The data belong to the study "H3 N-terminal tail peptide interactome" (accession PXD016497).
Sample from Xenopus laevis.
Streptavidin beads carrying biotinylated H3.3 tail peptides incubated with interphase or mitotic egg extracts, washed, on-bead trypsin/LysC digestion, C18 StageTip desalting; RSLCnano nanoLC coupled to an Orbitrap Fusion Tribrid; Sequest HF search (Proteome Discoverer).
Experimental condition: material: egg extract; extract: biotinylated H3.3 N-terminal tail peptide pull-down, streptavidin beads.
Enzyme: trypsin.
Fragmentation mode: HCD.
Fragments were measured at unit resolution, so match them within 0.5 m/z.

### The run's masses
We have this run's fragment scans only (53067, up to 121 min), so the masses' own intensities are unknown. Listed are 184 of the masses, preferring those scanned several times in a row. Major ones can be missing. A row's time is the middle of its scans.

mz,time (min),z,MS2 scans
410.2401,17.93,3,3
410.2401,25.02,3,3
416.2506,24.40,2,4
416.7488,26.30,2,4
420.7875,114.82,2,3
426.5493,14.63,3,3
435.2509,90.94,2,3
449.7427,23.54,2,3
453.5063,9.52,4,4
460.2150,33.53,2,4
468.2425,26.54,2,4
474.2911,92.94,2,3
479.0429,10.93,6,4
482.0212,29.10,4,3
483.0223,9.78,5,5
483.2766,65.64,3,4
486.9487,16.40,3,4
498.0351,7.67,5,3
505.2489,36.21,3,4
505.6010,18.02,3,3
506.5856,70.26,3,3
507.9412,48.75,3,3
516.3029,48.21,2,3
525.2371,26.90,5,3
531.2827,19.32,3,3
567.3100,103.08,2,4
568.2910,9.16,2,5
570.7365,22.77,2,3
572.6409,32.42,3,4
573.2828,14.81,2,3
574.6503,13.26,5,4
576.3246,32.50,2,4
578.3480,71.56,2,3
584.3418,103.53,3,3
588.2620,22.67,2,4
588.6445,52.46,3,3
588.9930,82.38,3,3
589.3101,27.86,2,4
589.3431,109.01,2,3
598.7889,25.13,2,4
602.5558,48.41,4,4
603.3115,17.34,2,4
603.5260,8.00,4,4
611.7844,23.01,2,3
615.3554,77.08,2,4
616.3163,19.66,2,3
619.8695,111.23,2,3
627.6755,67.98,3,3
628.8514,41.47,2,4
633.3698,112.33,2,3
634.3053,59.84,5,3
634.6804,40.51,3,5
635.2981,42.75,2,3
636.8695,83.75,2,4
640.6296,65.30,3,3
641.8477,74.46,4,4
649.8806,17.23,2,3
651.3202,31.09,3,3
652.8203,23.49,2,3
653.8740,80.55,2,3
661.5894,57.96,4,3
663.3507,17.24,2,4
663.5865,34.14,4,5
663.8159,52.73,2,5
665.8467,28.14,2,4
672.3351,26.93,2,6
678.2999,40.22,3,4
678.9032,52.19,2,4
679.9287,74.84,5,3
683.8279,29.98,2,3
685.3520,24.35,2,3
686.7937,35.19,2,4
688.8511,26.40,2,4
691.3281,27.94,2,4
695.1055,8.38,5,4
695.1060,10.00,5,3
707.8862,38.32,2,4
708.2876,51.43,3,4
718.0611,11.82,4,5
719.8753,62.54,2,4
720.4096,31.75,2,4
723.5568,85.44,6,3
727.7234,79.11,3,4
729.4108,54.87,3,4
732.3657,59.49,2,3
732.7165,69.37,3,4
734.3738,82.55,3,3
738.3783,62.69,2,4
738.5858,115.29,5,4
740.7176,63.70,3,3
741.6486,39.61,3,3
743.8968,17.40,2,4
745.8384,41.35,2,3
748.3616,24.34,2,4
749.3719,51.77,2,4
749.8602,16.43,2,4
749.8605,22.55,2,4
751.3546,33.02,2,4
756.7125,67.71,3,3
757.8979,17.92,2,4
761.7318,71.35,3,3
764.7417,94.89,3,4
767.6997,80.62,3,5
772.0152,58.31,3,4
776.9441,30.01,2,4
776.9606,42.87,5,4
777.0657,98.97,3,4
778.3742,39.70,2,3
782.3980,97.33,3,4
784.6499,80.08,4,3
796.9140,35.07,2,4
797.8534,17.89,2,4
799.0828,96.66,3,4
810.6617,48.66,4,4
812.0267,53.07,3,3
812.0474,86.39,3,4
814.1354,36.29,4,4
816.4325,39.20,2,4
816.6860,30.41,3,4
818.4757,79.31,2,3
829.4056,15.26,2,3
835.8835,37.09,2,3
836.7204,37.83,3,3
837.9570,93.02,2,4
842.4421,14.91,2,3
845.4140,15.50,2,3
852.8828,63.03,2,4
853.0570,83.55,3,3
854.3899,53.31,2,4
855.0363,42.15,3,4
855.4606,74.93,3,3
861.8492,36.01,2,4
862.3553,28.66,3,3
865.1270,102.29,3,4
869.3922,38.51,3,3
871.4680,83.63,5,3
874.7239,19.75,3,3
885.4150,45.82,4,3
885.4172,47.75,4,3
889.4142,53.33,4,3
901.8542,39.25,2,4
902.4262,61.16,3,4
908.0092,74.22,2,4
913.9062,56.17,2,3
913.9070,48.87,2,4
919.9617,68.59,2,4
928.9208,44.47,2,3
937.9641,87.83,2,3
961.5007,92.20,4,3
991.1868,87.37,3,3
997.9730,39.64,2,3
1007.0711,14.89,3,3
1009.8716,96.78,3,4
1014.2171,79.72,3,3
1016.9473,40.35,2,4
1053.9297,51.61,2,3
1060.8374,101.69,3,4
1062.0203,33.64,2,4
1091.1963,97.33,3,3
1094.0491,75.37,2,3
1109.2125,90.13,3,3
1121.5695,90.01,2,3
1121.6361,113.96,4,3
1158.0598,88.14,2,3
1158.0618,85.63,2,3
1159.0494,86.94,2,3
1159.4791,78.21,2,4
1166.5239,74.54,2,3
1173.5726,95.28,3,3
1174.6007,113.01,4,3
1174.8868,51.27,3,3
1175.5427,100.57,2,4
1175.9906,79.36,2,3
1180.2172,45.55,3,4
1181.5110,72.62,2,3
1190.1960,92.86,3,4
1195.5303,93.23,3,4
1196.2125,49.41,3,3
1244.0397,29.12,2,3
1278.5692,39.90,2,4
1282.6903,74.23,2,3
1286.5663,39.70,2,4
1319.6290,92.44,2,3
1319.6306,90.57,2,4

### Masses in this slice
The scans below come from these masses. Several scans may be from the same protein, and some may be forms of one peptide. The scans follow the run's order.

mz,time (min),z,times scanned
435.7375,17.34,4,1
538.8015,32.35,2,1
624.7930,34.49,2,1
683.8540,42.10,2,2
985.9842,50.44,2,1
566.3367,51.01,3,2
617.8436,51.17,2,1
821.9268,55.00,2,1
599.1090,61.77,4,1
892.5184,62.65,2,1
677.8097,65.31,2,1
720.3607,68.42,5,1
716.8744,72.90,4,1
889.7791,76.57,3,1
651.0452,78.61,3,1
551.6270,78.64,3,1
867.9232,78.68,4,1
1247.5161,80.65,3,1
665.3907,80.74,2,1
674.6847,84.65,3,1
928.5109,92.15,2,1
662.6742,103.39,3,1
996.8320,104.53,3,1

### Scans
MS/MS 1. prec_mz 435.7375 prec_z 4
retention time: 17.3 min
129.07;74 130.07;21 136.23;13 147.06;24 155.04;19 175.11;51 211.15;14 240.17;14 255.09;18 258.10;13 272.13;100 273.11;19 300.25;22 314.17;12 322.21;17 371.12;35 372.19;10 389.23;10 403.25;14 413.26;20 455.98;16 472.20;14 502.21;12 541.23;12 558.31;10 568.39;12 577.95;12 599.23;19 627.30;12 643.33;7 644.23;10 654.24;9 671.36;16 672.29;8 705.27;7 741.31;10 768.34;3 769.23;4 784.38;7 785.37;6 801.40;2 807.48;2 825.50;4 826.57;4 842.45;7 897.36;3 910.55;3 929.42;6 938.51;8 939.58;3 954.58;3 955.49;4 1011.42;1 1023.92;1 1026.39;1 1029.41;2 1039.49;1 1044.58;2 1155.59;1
Top hit: KGEKDIPGLTDNTVPR (almost certain, 99%)
Protein: Small ribosomal subunit protein eS6 (rps6, P39017)
Assignments: y1 175.11 | y2-NH3 255.09 | y2 272.13 | y3 371.12 | y3 M+1 372.19 | b8(2+) 413.26 | y4 472.20 | b5-NH3 541.23 | b5 558.31 | b11(2+) 577.95 | a6 643.33 | b6-NH3 654.24 | b6 671.36 | b6 M+1 672.29 | b7 768.34 | y7-H2O 784.38 | b8 825.50 | y8-H2O 897.36 | b9 938.51 | b9 M+1 939.58 | y9-NH3 955.49 | b10 1039.49

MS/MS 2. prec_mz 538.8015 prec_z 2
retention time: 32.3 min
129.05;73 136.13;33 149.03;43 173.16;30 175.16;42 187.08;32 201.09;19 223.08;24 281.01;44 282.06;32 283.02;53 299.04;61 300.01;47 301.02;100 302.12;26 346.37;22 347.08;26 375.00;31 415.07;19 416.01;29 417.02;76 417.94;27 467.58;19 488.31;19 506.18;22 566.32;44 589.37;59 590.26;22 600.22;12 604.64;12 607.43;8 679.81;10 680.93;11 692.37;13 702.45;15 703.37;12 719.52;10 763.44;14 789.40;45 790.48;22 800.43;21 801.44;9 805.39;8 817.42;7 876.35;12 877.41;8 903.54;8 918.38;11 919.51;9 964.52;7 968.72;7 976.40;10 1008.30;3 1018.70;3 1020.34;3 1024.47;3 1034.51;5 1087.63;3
Top hit: TGESITLVTR (highly likely, 90%)
Protein: RNA helicase (ddx43.L, A0A8J1KNZ3)
Assignments: y1 175.16 | a4 347.08 | b4 or y3 375.00 | y4 or b5 488.31 | y5 589.37 | y5 M+1 590.26 | y6 or b7 702.45 | y7 789.40 | y7 M+1 790.48 | y8 918.38

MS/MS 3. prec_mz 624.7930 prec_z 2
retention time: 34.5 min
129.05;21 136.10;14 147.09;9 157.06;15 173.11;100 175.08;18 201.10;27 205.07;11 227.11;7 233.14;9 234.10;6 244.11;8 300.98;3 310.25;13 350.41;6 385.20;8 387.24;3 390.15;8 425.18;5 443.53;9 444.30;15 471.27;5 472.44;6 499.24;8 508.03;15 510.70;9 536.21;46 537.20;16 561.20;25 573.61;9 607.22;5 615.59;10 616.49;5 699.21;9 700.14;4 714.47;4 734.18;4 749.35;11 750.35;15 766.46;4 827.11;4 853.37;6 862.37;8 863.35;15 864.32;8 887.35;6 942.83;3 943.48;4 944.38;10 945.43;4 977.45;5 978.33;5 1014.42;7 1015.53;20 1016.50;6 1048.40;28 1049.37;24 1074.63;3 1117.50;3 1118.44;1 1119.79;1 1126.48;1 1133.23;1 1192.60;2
Top hit: TVADYYPEYK (almost certain, 99%)
Protein: V-type proton ATPase subunit (XELAEV_18022497mg, A0A974HN83)
Assignments: y1-H2O 129.05 | imm. Y 136.10 | y1 147.09 | a2 173.11 | b2 201.10 | a3 244.11 | y2 310.25 | b4 387.24 | y4 536.21 | y4 M+1 537.20 | precursor-H2O(2+) 615.59 | y5 699.21 | y5 M+1 700.14 | y6 862.37 | y7 977.45 | y8 1048.40 | y8 M+1 1049.37

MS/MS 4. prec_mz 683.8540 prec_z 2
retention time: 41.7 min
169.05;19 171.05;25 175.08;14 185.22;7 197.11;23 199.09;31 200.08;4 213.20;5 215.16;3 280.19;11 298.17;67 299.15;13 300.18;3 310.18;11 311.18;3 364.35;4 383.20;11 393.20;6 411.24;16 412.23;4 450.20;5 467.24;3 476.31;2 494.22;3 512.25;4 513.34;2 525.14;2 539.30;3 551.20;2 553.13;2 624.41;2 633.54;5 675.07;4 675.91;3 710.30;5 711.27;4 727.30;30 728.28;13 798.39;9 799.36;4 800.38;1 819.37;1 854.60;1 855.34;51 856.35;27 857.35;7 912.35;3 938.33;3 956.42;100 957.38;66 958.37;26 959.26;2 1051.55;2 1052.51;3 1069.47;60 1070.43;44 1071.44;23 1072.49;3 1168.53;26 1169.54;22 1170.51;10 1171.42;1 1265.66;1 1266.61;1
Top hit: none found

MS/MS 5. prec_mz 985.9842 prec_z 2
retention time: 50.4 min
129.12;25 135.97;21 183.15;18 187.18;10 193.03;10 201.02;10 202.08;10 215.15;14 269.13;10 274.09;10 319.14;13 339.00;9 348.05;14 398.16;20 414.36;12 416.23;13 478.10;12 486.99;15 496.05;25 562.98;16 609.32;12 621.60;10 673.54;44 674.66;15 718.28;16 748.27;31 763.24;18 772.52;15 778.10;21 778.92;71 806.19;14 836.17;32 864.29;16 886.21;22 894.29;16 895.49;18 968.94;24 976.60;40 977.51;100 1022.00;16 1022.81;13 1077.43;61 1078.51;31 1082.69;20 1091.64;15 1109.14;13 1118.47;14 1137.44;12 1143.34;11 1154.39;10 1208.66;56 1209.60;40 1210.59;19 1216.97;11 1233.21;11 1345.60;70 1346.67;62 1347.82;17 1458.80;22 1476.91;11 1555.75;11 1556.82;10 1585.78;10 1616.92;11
Top hit: EATNPIHMTLDTSLQGSR (almost certain, 99%)
Protein: Eukaryotic translation initiation factor 3 subunit F (EIF3F, A0A248RGK4)
Assignments: b2-H2O 183.15 | b2 201.02 | a3 274.09 | y3 319.14 | b4-H2O 398.16 | b4 416.23 | b5-NH3 496.05 | b6-NH3 609.32 | y12(2+) 673.54 | y7 748.27 | b7 763.24 | y16(2+) 886.21 | b8 894.29 | y9 976.60 | y10 1077.43 | y10 M+1 1078.51 | y11 1208.66 | y11 M+1 1209.60 | y12 1345.60 | y12 M+1 1346.67 | y13 1458.80 | y14 1555.75 | y14 M+1 1556.82

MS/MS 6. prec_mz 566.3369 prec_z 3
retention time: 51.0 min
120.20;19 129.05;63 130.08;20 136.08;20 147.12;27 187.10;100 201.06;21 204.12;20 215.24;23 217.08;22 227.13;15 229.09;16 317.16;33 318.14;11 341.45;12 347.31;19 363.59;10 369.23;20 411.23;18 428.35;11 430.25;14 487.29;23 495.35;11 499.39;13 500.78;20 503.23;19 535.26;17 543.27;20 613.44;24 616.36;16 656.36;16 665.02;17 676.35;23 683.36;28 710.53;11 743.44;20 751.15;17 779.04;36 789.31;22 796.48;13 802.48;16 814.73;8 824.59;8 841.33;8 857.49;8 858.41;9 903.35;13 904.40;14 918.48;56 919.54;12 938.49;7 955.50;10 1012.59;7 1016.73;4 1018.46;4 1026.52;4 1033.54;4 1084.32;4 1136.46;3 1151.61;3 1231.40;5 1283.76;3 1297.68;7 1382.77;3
Top hit: LKEAGNINNSLLILGK (almost certain, 99%)
Protein: Kinesin-like protein (XB5953084.L, A0A8J0VK45)
Assignments: y1-H2O 129.05 | y1 147.12 | y2-NH3 187.10 | y2 204.12 | y3 317.16 | b7(2+) 363.59 | y4 430.25 | b5 499.39 | y5 or y10(2+) 543.27 | b6 613.44 | y6 656.36 | y7 743.44 | y8 857.49

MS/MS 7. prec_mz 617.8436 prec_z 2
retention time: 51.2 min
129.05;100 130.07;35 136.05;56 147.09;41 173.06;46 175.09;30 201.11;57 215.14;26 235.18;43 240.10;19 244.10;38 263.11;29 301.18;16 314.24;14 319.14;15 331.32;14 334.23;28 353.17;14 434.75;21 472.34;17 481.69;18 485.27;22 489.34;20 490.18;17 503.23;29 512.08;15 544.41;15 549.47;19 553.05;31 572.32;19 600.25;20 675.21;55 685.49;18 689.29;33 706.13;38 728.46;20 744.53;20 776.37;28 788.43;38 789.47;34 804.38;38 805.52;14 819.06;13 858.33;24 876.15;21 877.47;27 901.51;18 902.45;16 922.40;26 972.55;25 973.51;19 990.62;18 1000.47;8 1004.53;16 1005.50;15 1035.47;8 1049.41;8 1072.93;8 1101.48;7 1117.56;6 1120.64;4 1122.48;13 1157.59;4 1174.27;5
Top hit: YVAILGDSIQR (highly likely, 95%)
Protein: PC-esterase domain containing 1A L homeolog isoform X1 (pced1a.L, A0A1L8HSN8)
Assignments: y1 175.09 | a2 235.18 | b2 263.11 | b3 334.23 | y4-H2O 485.27 | y4 503.23 | y5-H2O 600.25 | y6 675.21 | y7 788.43 | y8 901.51 | y9 972.55 | y9 M+1 973.51

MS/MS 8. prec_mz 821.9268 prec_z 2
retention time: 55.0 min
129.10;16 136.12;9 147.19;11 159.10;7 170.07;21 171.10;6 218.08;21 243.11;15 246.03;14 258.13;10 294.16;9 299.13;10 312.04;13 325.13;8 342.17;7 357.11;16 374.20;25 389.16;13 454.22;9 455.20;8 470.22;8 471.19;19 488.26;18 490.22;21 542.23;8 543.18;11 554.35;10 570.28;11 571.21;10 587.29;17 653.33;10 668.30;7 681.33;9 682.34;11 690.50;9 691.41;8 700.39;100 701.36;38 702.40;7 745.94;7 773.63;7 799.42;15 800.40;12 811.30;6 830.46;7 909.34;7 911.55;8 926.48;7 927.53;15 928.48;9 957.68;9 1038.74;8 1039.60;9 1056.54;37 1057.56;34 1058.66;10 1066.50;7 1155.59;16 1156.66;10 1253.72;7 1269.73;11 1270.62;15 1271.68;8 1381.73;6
Top hit: NMQNVEQVPLTLEK (almost certain, 99%)
Protein: a variant or close relative of Proteasome subunit beta (psmb1.S, Q7ZYL1)
Assignments: y1-H2O 129.10 | y1 147.19 | a2 218.08 | b2 246.03 | y2-H2O 258.13 | b3-NH3 357.11 | b3 374.20 | y3 389.16 | b4-H2O 470.22 | b4-NH3 471.19 | b4 488.26 | y4 490.22 | b5-NH3 570.28 | b5 587.29 | y6-H2O 682.34 | y12-H2O(2+) 690.50 | y6 700.39 | y6 M+1 701.36 | y7 799.42 | b8-NH3 926.48 | y8 927.53 | y8 M+1 928.48 | y9-NH3 1039.60 | y9 1056.54 | y10 1155.59 | y10 M+1 1156.66 | y11 1269.73

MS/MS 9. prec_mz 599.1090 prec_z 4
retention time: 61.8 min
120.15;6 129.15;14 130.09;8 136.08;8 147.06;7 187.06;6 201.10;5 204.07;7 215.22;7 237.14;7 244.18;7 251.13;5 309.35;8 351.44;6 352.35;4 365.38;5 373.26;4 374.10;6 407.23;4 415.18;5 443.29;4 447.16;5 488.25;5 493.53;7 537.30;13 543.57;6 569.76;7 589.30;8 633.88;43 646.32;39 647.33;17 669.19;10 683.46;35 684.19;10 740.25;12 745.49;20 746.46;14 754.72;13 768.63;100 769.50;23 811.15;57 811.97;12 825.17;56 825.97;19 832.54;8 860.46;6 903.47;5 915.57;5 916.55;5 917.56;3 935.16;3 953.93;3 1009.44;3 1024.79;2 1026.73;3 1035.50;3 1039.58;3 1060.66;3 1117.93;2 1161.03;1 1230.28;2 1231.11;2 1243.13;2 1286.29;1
Top hit: LHRLPIPRPGEVLGLVGTNGIGK (almost certain, 99%)
Protein: ATP-binding cassette sub-family E member 1 (abce1.S, Q7ZWZ3)
Assignments: y1-H2O 129.15 | y1 147.06 | y2-NH3 187.06 | b2 251.13 | b5(2+) 309.35 | y8(2+) 373.26 | y4 374.10 | b3 407.23 | y5 488.25 | y6 589.30 | b11(2+) 633.88 | y7 646.32 | y7 M+1 647.33 | b12(2+) 683.46 | b13(2+) 740.25 | y8 745.49 | b14(2+) 768.63 | b15(2+) 825.17 | y17(2+) 832.54 | y10 915.57

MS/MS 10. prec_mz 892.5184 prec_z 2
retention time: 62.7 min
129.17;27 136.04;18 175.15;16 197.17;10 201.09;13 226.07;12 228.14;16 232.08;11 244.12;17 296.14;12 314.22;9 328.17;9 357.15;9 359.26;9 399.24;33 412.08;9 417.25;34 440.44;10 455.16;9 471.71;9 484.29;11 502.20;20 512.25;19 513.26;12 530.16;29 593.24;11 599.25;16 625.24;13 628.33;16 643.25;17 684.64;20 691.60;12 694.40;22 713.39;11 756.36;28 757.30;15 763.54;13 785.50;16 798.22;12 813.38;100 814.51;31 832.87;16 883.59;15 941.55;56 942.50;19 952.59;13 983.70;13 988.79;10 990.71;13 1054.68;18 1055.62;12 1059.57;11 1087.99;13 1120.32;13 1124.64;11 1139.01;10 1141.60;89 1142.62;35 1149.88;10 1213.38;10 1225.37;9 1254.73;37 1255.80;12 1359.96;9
Top hit: ITDSLISLKGPNSIIGR (almost certain, 99%)
Protein: Superoxide dismutase [Cu-Zn] B (sod1-b, P15107)
Assignments: y1 175.15 | b2-H2O 197.17 | y2 232.08 | y3-NH3 328.17 | b4-H2O 399.24 | b4 417.25 | a5 502.20 | b5-H2O 512.25 | b5 530.16 | b6-H2O 625.24 | b6 643.25 | y13(2+) 684.64 | y7 756.36 | y7 M+1 757.30 | y15(2+) 785.50 | y8 813.38 | y8 M+1 814.51 | precursor-H2O(2+) 883.59 | y9 941.55 | y9 M+1 942.50 | y10 1054.68 | y10 M+1 1055.62 | y11-NH3 1124.64 | y11 1141.60 | y11 M+1 1142.62 | y12 1254.73 | y12 M+1 1255.80

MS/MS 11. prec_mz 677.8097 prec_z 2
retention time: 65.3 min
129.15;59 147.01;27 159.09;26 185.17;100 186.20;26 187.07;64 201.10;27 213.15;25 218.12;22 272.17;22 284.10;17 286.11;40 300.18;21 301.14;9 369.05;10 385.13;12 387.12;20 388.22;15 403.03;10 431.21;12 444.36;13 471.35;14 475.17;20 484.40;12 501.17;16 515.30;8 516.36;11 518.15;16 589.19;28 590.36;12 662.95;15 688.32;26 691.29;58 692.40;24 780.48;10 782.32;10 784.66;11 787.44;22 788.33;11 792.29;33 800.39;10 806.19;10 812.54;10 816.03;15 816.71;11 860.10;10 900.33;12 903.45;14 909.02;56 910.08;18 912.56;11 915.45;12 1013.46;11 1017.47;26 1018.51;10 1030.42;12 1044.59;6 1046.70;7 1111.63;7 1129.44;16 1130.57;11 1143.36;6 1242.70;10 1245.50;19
Top hit: unknown

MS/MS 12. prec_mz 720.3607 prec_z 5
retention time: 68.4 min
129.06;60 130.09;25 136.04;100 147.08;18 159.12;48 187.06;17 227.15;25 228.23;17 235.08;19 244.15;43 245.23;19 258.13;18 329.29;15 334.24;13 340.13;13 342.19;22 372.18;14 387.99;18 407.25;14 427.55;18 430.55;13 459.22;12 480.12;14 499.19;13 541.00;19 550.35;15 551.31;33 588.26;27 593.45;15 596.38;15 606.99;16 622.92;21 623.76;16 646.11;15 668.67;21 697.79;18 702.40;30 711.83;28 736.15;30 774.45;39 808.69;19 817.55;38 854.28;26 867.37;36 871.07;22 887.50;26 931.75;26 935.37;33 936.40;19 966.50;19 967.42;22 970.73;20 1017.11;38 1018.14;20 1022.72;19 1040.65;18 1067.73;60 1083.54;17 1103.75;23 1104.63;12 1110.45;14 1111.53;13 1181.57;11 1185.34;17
Top hit: KVTSTEQIVGWYATGNDITEHSVLIHEYYSR selected as M+1 (almost certain, 98%)
Protein: Eukaryotic translation initiation factor 3 subunit F (EIF3F, A0A248RGK4)
Assignments: imm. Y 136.04 | imm. W 159.12 | y2-H2O 244.15 | b3 329.29 | b7(2+) 387.99 | b5-H2O 499.19 | y8(2+) 541.00 | y4 588.26 | y11(2+) 702.40 | y19(3+) 736.15 | b7 774.45 | y13(2+) 817.55 | y6 854.28 | b8 887.50 | y15(2+) 931.75 | y7 967.42 | y17(2+) 1017.11 | y18(2+) 1067.73

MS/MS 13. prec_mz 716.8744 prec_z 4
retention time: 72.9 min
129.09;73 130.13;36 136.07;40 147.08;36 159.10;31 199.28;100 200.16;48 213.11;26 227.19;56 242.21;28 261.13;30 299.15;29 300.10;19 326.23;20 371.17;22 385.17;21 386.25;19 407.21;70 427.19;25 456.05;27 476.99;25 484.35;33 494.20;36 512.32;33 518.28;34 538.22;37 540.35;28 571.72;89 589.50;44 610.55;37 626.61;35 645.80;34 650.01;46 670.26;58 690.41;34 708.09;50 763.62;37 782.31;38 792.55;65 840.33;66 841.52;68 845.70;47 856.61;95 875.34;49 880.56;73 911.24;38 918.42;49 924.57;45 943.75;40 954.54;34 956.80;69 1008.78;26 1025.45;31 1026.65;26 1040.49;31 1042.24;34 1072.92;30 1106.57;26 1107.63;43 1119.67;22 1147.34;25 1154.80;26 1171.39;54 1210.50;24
Top hit: LLANLKELEEPFEKEQIGSSAMPYK (almost certain, 99%)
Protein: Adenylosuccinate lyase (adsl.L, Q7ZY16)
Assignments: y1-H2O 129.09 | imm. Y 136.07 | y1 147.08 | a2 199.28 | b2 227.19 | y3 407.21 | y4 538.22 | y12(2+) 670.26 | b7 782.31 | y8 840.33 | y15(2+) or y22(3+) 856.61 | b16(2+) 956.80 | y18(2+) 1042.24 | y19(2+) 1106.57 | b20-H2O(2+) 1119.67 | y11 1210.50

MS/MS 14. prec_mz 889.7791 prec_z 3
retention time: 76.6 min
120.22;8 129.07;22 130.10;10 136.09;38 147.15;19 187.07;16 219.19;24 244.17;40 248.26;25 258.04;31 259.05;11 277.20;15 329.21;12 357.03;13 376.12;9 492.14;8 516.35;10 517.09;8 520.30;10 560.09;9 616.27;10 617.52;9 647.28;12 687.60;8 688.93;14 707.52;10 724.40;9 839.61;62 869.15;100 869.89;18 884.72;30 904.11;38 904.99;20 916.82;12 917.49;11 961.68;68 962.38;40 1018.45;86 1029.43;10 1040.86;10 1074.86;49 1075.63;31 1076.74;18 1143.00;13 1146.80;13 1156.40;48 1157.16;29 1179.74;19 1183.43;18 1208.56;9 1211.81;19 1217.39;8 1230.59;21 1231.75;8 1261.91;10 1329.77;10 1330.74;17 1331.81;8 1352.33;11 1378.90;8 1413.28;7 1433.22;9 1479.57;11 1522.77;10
Top hit: AADVYLIDEPSAYLDSEQRLTAAR (highly likely, 90%)
Protein: ATP-binding cassette sub-family E member 1 (abce1.S, Q7ZWZ3)
Assignments: imm. Y 136.09 | b3 258.04 | a4 329.21 | b4 357.03 | a5 492.14 | y9(2+) 516.35 | b5 520.30 | y15(3+) 560.09 | y6 687.60 | y15(2+) 839.61 | y16(2+) 904.11 | y17(2+) 961.68 | y18(2+) 1018.45 | y19(2+) 1074.86 | y20(2+) 1156.40 | b22(2+) 1211.81

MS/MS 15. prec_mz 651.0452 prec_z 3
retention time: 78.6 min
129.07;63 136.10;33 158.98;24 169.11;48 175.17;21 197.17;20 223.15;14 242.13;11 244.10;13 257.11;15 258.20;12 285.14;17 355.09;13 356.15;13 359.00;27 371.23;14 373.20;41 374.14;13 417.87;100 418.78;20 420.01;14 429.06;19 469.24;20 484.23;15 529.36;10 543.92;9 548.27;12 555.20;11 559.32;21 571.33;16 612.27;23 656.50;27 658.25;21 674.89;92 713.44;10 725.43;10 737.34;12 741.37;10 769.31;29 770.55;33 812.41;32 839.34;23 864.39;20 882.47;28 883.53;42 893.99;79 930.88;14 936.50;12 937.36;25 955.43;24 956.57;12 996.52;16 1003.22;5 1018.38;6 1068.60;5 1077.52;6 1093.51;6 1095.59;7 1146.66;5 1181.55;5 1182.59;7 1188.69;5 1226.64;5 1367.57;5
Top hit: KVDVEVVSVLASLGATVHK (almost certain, 99%)
Protein: Adenylosuccinate lyase (adsl.L, Q7ZY16)
Assignments: y1-H2O 129.07 | b8(2+) 429.06 | b9-H2O(2+) 469.24 | y4 484.23 | y11(2+) 548.27 | y5 555.20 | b5 571.33 | y6 612.27 | y7 725.43 | a7 741.37 | b7 769.31 | y8 812.41 | b8-NH3 839.34 | y9 883.53 | b18-H2O(2+) 893.99 | b9 955.43 | b9 M+1 956.57 | y10 996.52 | b10 1068.60 | y11-H2O 1077.52 | y11 1095.59 | y12 1182.59 | b12 1226.64

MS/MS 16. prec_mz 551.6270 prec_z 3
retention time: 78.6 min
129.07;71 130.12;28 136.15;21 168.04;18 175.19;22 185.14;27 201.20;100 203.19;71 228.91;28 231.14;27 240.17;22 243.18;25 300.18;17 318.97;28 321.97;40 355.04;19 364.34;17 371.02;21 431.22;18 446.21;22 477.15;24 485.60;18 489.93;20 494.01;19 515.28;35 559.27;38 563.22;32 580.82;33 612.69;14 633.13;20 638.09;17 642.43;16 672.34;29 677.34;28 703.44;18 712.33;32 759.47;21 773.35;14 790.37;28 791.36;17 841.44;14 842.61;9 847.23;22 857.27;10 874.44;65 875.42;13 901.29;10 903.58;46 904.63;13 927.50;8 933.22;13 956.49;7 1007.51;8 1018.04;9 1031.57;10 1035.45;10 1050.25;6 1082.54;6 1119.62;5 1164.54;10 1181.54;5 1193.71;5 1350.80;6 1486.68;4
Top hit: TEFDEKLLNQIFR (almost certain, 99%)
Protein: E3 ubiquitin/ISG15 ligase TRIM25 isoform X1 (trim25.S, A0A1L8END8)
Assignments: y1 175.19 | a2 203.19 | b2 231.14 | y2 321.97 | y4 563.22 | y9(2+) 580.82 | y5 677.34 | y11(2+) 712.33 | y6 790.37 | y6 M+1 791.36 | y7 903.58 | y7 M+1 904.63 | y8 1031.57

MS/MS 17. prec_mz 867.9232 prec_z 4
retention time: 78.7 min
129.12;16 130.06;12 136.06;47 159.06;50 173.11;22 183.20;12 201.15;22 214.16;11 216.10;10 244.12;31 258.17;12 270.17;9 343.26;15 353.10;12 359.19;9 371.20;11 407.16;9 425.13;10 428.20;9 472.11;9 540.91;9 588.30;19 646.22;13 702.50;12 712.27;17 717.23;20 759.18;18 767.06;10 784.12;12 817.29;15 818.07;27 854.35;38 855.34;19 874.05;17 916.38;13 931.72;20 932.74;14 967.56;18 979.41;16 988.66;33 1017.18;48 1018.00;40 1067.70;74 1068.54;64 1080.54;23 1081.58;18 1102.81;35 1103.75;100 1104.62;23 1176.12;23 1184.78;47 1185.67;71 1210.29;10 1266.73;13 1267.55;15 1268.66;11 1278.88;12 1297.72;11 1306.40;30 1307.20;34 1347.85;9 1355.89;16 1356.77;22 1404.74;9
Top hit: VTSTEQIVGWYATGNDITEHSVLIHEYYSR (almost certain, 99%)
Protein: Eukaryotic translation initiation factor 3 subunit F (EIF3F, A0A248RGK4)
Assignments: imm. Y 136.06 | imm. W 159.06 | a2 173.11 | b2-H2O 183.20 | b2 201.15 | y2-H2O 244.12 | b3-H2O 270.17 | y5(2+) 359.19 | b4-H2O 371.20 | y3-H2O 407.16 | y3 425.13 | y8(2+) 540.91 | y4 588.30 | b6 646.22 | y11(2+) 702.50 | y18(3+) 712.27 | y5 717.23 | y12(2+) 767.06 | y6 854.35 | y6 M+1 855.34 | y14(2+) 874.05 | y15(2+) 931.72 | y7 967.56 | y16(2+) 988.66 | y17(2+) 1017.18 | y18(2+) 1067.70 | y8 1080.54 | y8 M+1 1081.58 | y19(2+) 1102.81 | y20(2+) 1184.78 | y10 1266.73 | y22(2+) 1306.40 | y23(2+) 1355.89

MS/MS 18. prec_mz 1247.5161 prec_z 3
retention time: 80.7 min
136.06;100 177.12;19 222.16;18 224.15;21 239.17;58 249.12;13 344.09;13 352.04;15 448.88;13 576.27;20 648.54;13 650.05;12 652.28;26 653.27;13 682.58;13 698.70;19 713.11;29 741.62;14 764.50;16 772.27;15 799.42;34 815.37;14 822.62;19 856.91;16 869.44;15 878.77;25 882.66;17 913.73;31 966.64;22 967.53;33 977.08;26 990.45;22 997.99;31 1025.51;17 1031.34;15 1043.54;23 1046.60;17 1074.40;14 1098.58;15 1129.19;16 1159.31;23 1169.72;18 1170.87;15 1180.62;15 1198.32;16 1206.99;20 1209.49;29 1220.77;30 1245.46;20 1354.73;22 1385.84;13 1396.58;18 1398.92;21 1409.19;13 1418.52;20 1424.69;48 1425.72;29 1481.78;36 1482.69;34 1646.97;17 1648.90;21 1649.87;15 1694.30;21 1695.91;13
Top hit: no confident match

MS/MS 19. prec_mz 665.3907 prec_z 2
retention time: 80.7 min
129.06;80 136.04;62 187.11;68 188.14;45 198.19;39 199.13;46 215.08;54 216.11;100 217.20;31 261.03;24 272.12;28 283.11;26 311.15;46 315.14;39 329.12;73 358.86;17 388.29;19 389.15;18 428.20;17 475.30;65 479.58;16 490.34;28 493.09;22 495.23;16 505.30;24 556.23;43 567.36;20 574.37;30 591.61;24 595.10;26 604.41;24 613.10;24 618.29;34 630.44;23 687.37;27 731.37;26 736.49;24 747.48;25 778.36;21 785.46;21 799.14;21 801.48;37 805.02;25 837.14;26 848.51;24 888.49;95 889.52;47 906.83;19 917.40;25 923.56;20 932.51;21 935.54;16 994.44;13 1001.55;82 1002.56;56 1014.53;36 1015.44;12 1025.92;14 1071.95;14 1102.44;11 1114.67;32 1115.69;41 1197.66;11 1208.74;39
Top hit: NTLLSNLVSQLK (almost certain, 99%)
Protein: E3 ubiquitin/ISG15 ligase TRIM25 isoform X1 (trim25.S, A0A1L8END8)
Assignments: y1-H2O 129.06 | b2-NH3 199.13 | b2 216.11 | b3-H2O 311.15 | b3 329.12 | y3 388.29 | y4 475.30 | y5 574.37 | y6 687.37 | y7 801.48 | y8 888.49 | y8 M+1 889.52 | y9 1001.55 | y9 M+1 1002.56 | y10 1114.67

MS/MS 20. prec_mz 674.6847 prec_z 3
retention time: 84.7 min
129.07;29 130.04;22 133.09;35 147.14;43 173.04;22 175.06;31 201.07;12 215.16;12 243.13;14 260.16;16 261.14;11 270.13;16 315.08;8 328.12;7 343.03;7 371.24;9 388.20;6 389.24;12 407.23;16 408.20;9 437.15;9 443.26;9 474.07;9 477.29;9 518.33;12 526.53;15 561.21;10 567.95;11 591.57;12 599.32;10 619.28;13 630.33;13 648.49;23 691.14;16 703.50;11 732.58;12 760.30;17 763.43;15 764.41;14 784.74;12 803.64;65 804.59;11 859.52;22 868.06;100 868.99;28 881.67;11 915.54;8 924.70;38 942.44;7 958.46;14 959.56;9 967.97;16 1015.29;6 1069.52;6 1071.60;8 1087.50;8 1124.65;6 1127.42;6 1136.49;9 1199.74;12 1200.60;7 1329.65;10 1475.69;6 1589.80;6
Top hit: SSIESLLREEDDLQFLK (almost certain, 99%)
Protein: E3 ubiquitin/ISG15 ligase TRIM25 isoform X1 (trim25.S, A0A1L8END8)
Assignments: y1-H2O 129.07 | y1 147.14 | b2 175.06 | y2-NH3 243.13 | y2 260.16 | b3-H2O 270.13 | y3-H2O or a4 389.24 | y3 407.23 | y4-NH3 518.33 | b6-H2O 599.32 | b11(2+) or y5-H2O 630.33 | y5 648.49 | y11(2+) 703.50 | y12(2+) 760.30 | y6 763.43 | y13(2+) 803.64 | y14(2+) 868.06 | y15-H2O(2+) 915.54 | y15(2+) 924.70 | y16(2+) 967.97 | y9 1136.49

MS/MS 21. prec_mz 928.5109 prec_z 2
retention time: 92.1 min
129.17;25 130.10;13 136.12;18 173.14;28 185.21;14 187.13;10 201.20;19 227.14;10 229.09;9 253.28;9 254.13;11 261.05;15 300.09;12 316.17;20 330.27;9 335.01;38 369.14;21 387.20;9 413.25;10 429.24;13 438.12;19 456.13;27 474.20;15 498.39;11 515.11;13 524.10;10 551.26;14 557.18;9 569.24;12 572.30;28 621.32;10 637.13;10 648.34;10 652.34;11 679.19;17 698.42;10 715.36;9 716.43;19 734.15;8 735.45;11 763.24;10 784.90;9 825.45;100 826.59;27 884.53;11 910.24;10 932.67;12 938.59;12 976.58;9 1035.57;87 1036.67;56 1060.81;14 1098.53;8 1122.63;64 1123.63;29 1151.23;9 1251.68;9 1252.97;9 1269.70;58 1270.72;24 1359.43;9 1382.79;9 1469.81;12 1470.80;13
Top hit: SLDASLFSPLPGVGPTAVK (almost certain, 99%)
Protein: Tetratricopeptide repeat protein 9C (XELAEV_18022193mg, A0A974D3U7)
Assignments: y1-H2O 129.17 | a2 173.14 | b2 201.20 | y2-NH3 229.09 | b3 316.17 | b4-H2O 369.14 | b4 387.20 | y9(2+) 413.25 | b5-H2O 456.13 | b5 474.20 | b6-H2O 569.24 | y6 572.30 | b7-H2O 716.43 | y15(2+) 735.45 | y9 825.45 | y9 M+1 826.59 | y10 938.59 | y11 1035.57 | y11 M+1 1036.67 | y12 1122.63 | y12 M+1 1123.63 | y13-H2O 1251.68 | y13 1269.70 | y13 M+1 1270.72 | y14 1382.79 | y15 1469.81 | y15 M+1 1470.80

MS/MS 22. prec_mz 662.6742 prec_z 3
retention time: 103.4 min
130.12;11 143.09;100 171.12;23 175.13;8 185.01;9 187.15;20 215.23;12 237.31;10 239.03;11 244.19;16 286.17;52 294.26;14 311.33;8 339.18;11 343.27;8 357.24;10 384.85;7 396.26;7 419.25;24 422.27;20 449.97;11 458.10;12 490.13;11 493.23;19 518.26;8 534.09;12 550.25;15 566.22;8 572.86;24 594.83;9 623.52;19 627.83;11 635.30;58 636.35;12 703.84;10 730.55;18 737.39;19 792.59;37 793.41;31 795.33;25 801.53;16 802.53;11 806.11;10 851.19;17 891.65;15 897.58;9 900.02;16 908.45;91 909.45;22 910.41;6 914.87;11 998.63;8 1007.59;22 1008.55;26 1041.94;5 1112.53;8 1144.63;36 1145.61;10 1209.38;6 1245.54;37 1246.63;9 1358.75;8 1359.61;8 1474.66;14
Top hit: GLDVQDITHVLNFDFPR (almost certain, 99%)
Protein: RNA helicase (ddx43.L, A0A8J1KNZ3)
Assignments: a2 143.09 | b2 171.12 | y1 175.13 | b3 286.17 | a4 357.24 | y3 419.25 | b9(2+) 490.13 | y9(2+) 572.86 | y10(2+) 623.52 | y12(2+) 737.39 | y13-H2O(2+) 792.59 | y6 795.33 | y13(2+) 801.53 | y14(2+) 851.19 | b16-H2O(2+) 897.58 | y7 908.45 | y7 M+1 909.45 | y8 1007.59 | y9 1144.63 | y9 M+1 1145.61 | y10 1245.54 | y10 M+1 1246.63 | y11 1358.75 | y11 M+1 1359.61

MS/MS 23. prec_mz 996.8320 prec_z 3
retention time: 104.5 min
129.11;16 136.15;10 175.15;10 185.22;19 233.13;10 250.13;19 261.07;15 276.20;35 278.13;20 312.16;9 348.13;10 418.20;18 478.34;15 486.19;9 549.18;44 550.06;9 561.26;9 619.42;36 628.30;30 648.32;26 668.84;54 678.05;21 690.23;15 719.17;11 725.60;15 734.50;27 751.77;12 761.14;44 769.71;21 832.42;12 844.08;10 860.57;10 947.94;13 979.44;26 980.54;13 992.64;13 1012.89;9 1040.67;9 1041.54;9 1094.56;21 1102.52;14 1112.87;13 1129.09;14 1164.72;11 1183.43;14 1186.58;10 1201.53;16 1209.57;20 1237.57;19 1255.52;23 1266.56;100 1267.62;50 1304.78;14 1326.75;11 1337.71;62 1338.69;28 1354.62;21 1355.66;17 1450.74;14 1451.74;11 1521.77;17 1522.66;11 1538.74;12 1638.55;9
Top hit: RFNPYTFNGGTVLALAGDDFALVASDTR (almost certain, 99%)
Protein: Proteasome subunit beta (psmb1.S, Q7ZYL1)
Assignments: a1 129.11 | imm. Y 136.15 | y1 175.15 | y2 or a2 276.20 | b3 418.20 | y4 478.34 | y5 549.18 | y5 M+1 550.06 | b11-H2O(2+) 619.42 | b11(2+) 628.30 | y6 648.32 | b12(2+) 678.05 | b13(2+) 734.50 | y15(2+) or b14-H2O(2+) 761.14 | b14(2+) 769.71 | y8 832.42 | b18(2+) 947.94 | y9 979.44 | y9 M+1 980.54 | y10 1094.56 | y11 1209.57 | y24(2+) or b11-H2O 1237.57 | b11 1255.52 | y12 1266.56 | y12 M+1 1267.62 | y13 1337.71 | y13 M+1 1338.69 | b12 1354.62 | b12 M+1 1355.66 | y14 1450.74 | y14 M+1 1451.74 | y15 1521.77 | y15 M+1 1522.66 | b14 1538.74

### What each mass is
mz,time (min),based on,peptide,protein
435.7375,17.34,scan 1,KGEKDIPGLTDNTVPR,rps6
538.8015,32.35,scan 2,TGESITLVTR,ddx43.L
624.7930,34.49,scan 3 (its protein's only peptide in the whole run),TVADYYPEYK,V-type proton ATPase subunit (A0A974HN83) (rests on one peptide)
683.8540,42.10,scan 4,no label,-
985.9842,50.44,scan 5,EATNPIHMTLDTSLQGSR,EIF3F
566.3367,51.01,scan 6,LKEAGNINNSLLILGK,Kinesin-like protein (A0A8J0VK45)
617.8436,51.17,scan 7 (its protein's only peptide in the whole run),YVAILGDSIQR,pced1a.L (rests on one peptide)
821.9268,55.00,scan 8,NMQNVEQVPLTLEK,a variant or close relative of psmb1.S
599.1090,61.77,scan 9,LHRLPIPRPGEVLGLVGTNGIGK,abce1.S
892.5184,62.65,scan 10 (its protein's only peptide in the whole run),ITDSLISLKGPNSIIGR,sod1-b (rests on one peptide)
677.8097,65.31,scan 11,no label,-
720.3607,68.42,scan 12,KVTSTEQIVGWYATGNDITEHSVLIHEYYSR selected as M+1,EIF3F
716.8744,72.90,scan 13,LLANLKELEEPFEKEQIGSSAMPYK,adsl.L
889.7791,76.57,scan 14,AADVYLIDEPSAYLDSEQRLTAAR,abce1.S
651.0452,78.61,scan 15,KVDVEVVSVLASLGATVHK,adsl.L
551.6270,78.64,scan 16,TEFDEKLLNQIFR,trim25.S
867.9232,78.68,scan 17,VTSTEQIVGWYATGNDITEHSVLIHEYYSR,EIF3F
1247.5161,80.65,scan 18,no label,-
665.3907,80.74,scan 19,NTLLSNLVSQLK,trim25.S
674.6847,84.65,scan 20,SSIESLLREEDDLQFLK,trim25.S
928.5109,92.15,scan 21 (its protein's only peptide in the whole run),SLDASLFSPLPGVGPTAVK,Tetratricopeptide repeat protein 9C (A0A974D3U7) (rests on one peptide)
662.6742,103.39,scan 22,GLDVQDITHVLNFDFPR,ddx43.L
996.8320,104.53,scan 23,RFNPYTFNGGTVLALAGDDFALVASDTR,psmb1.S

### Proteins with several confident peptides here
- Scans 2 and 22: 2 peptides of RNA helicase (ddx43.L, A0A8J1KNZ3). These scans cover residues 566-582 and 600-609 of its 664 residues.
- Scans 5, 12 and 17: 3 peptides of Eukaryotic translation initiation factor 3 subunit F (EIF3F, A0A248RGK4). These scans cover residues 90-138 of its 308 residues.
- Scans 8 and 23: 2 peptides of Proteasome subunit beta (psmb1.S, Q7ZYL1) or of its close relatives.
- Scans 9 and 14: 2 peptides of ATP-binding cassette sub-family E member 1 (abce1.S, Q7ZWZ3). These scans cover residues 94-116 and 479-502 of its 599 residues.
- Scans 13 and 15: 2 peptides of Adenylosuccinate lyase (adsl.L, Q7ZY16). These scans cover residues 265-283 and 290-314 of its 503 residues.
- Scans 16, 19 and 20: 3 peptides of E3 ubiquitin/ISG15 ligase TRIM25 isoform X1 (trim25.S, A0A1L8END8). These scans cover residues 68-79, 293-309 and 327-339 of its 622 residues.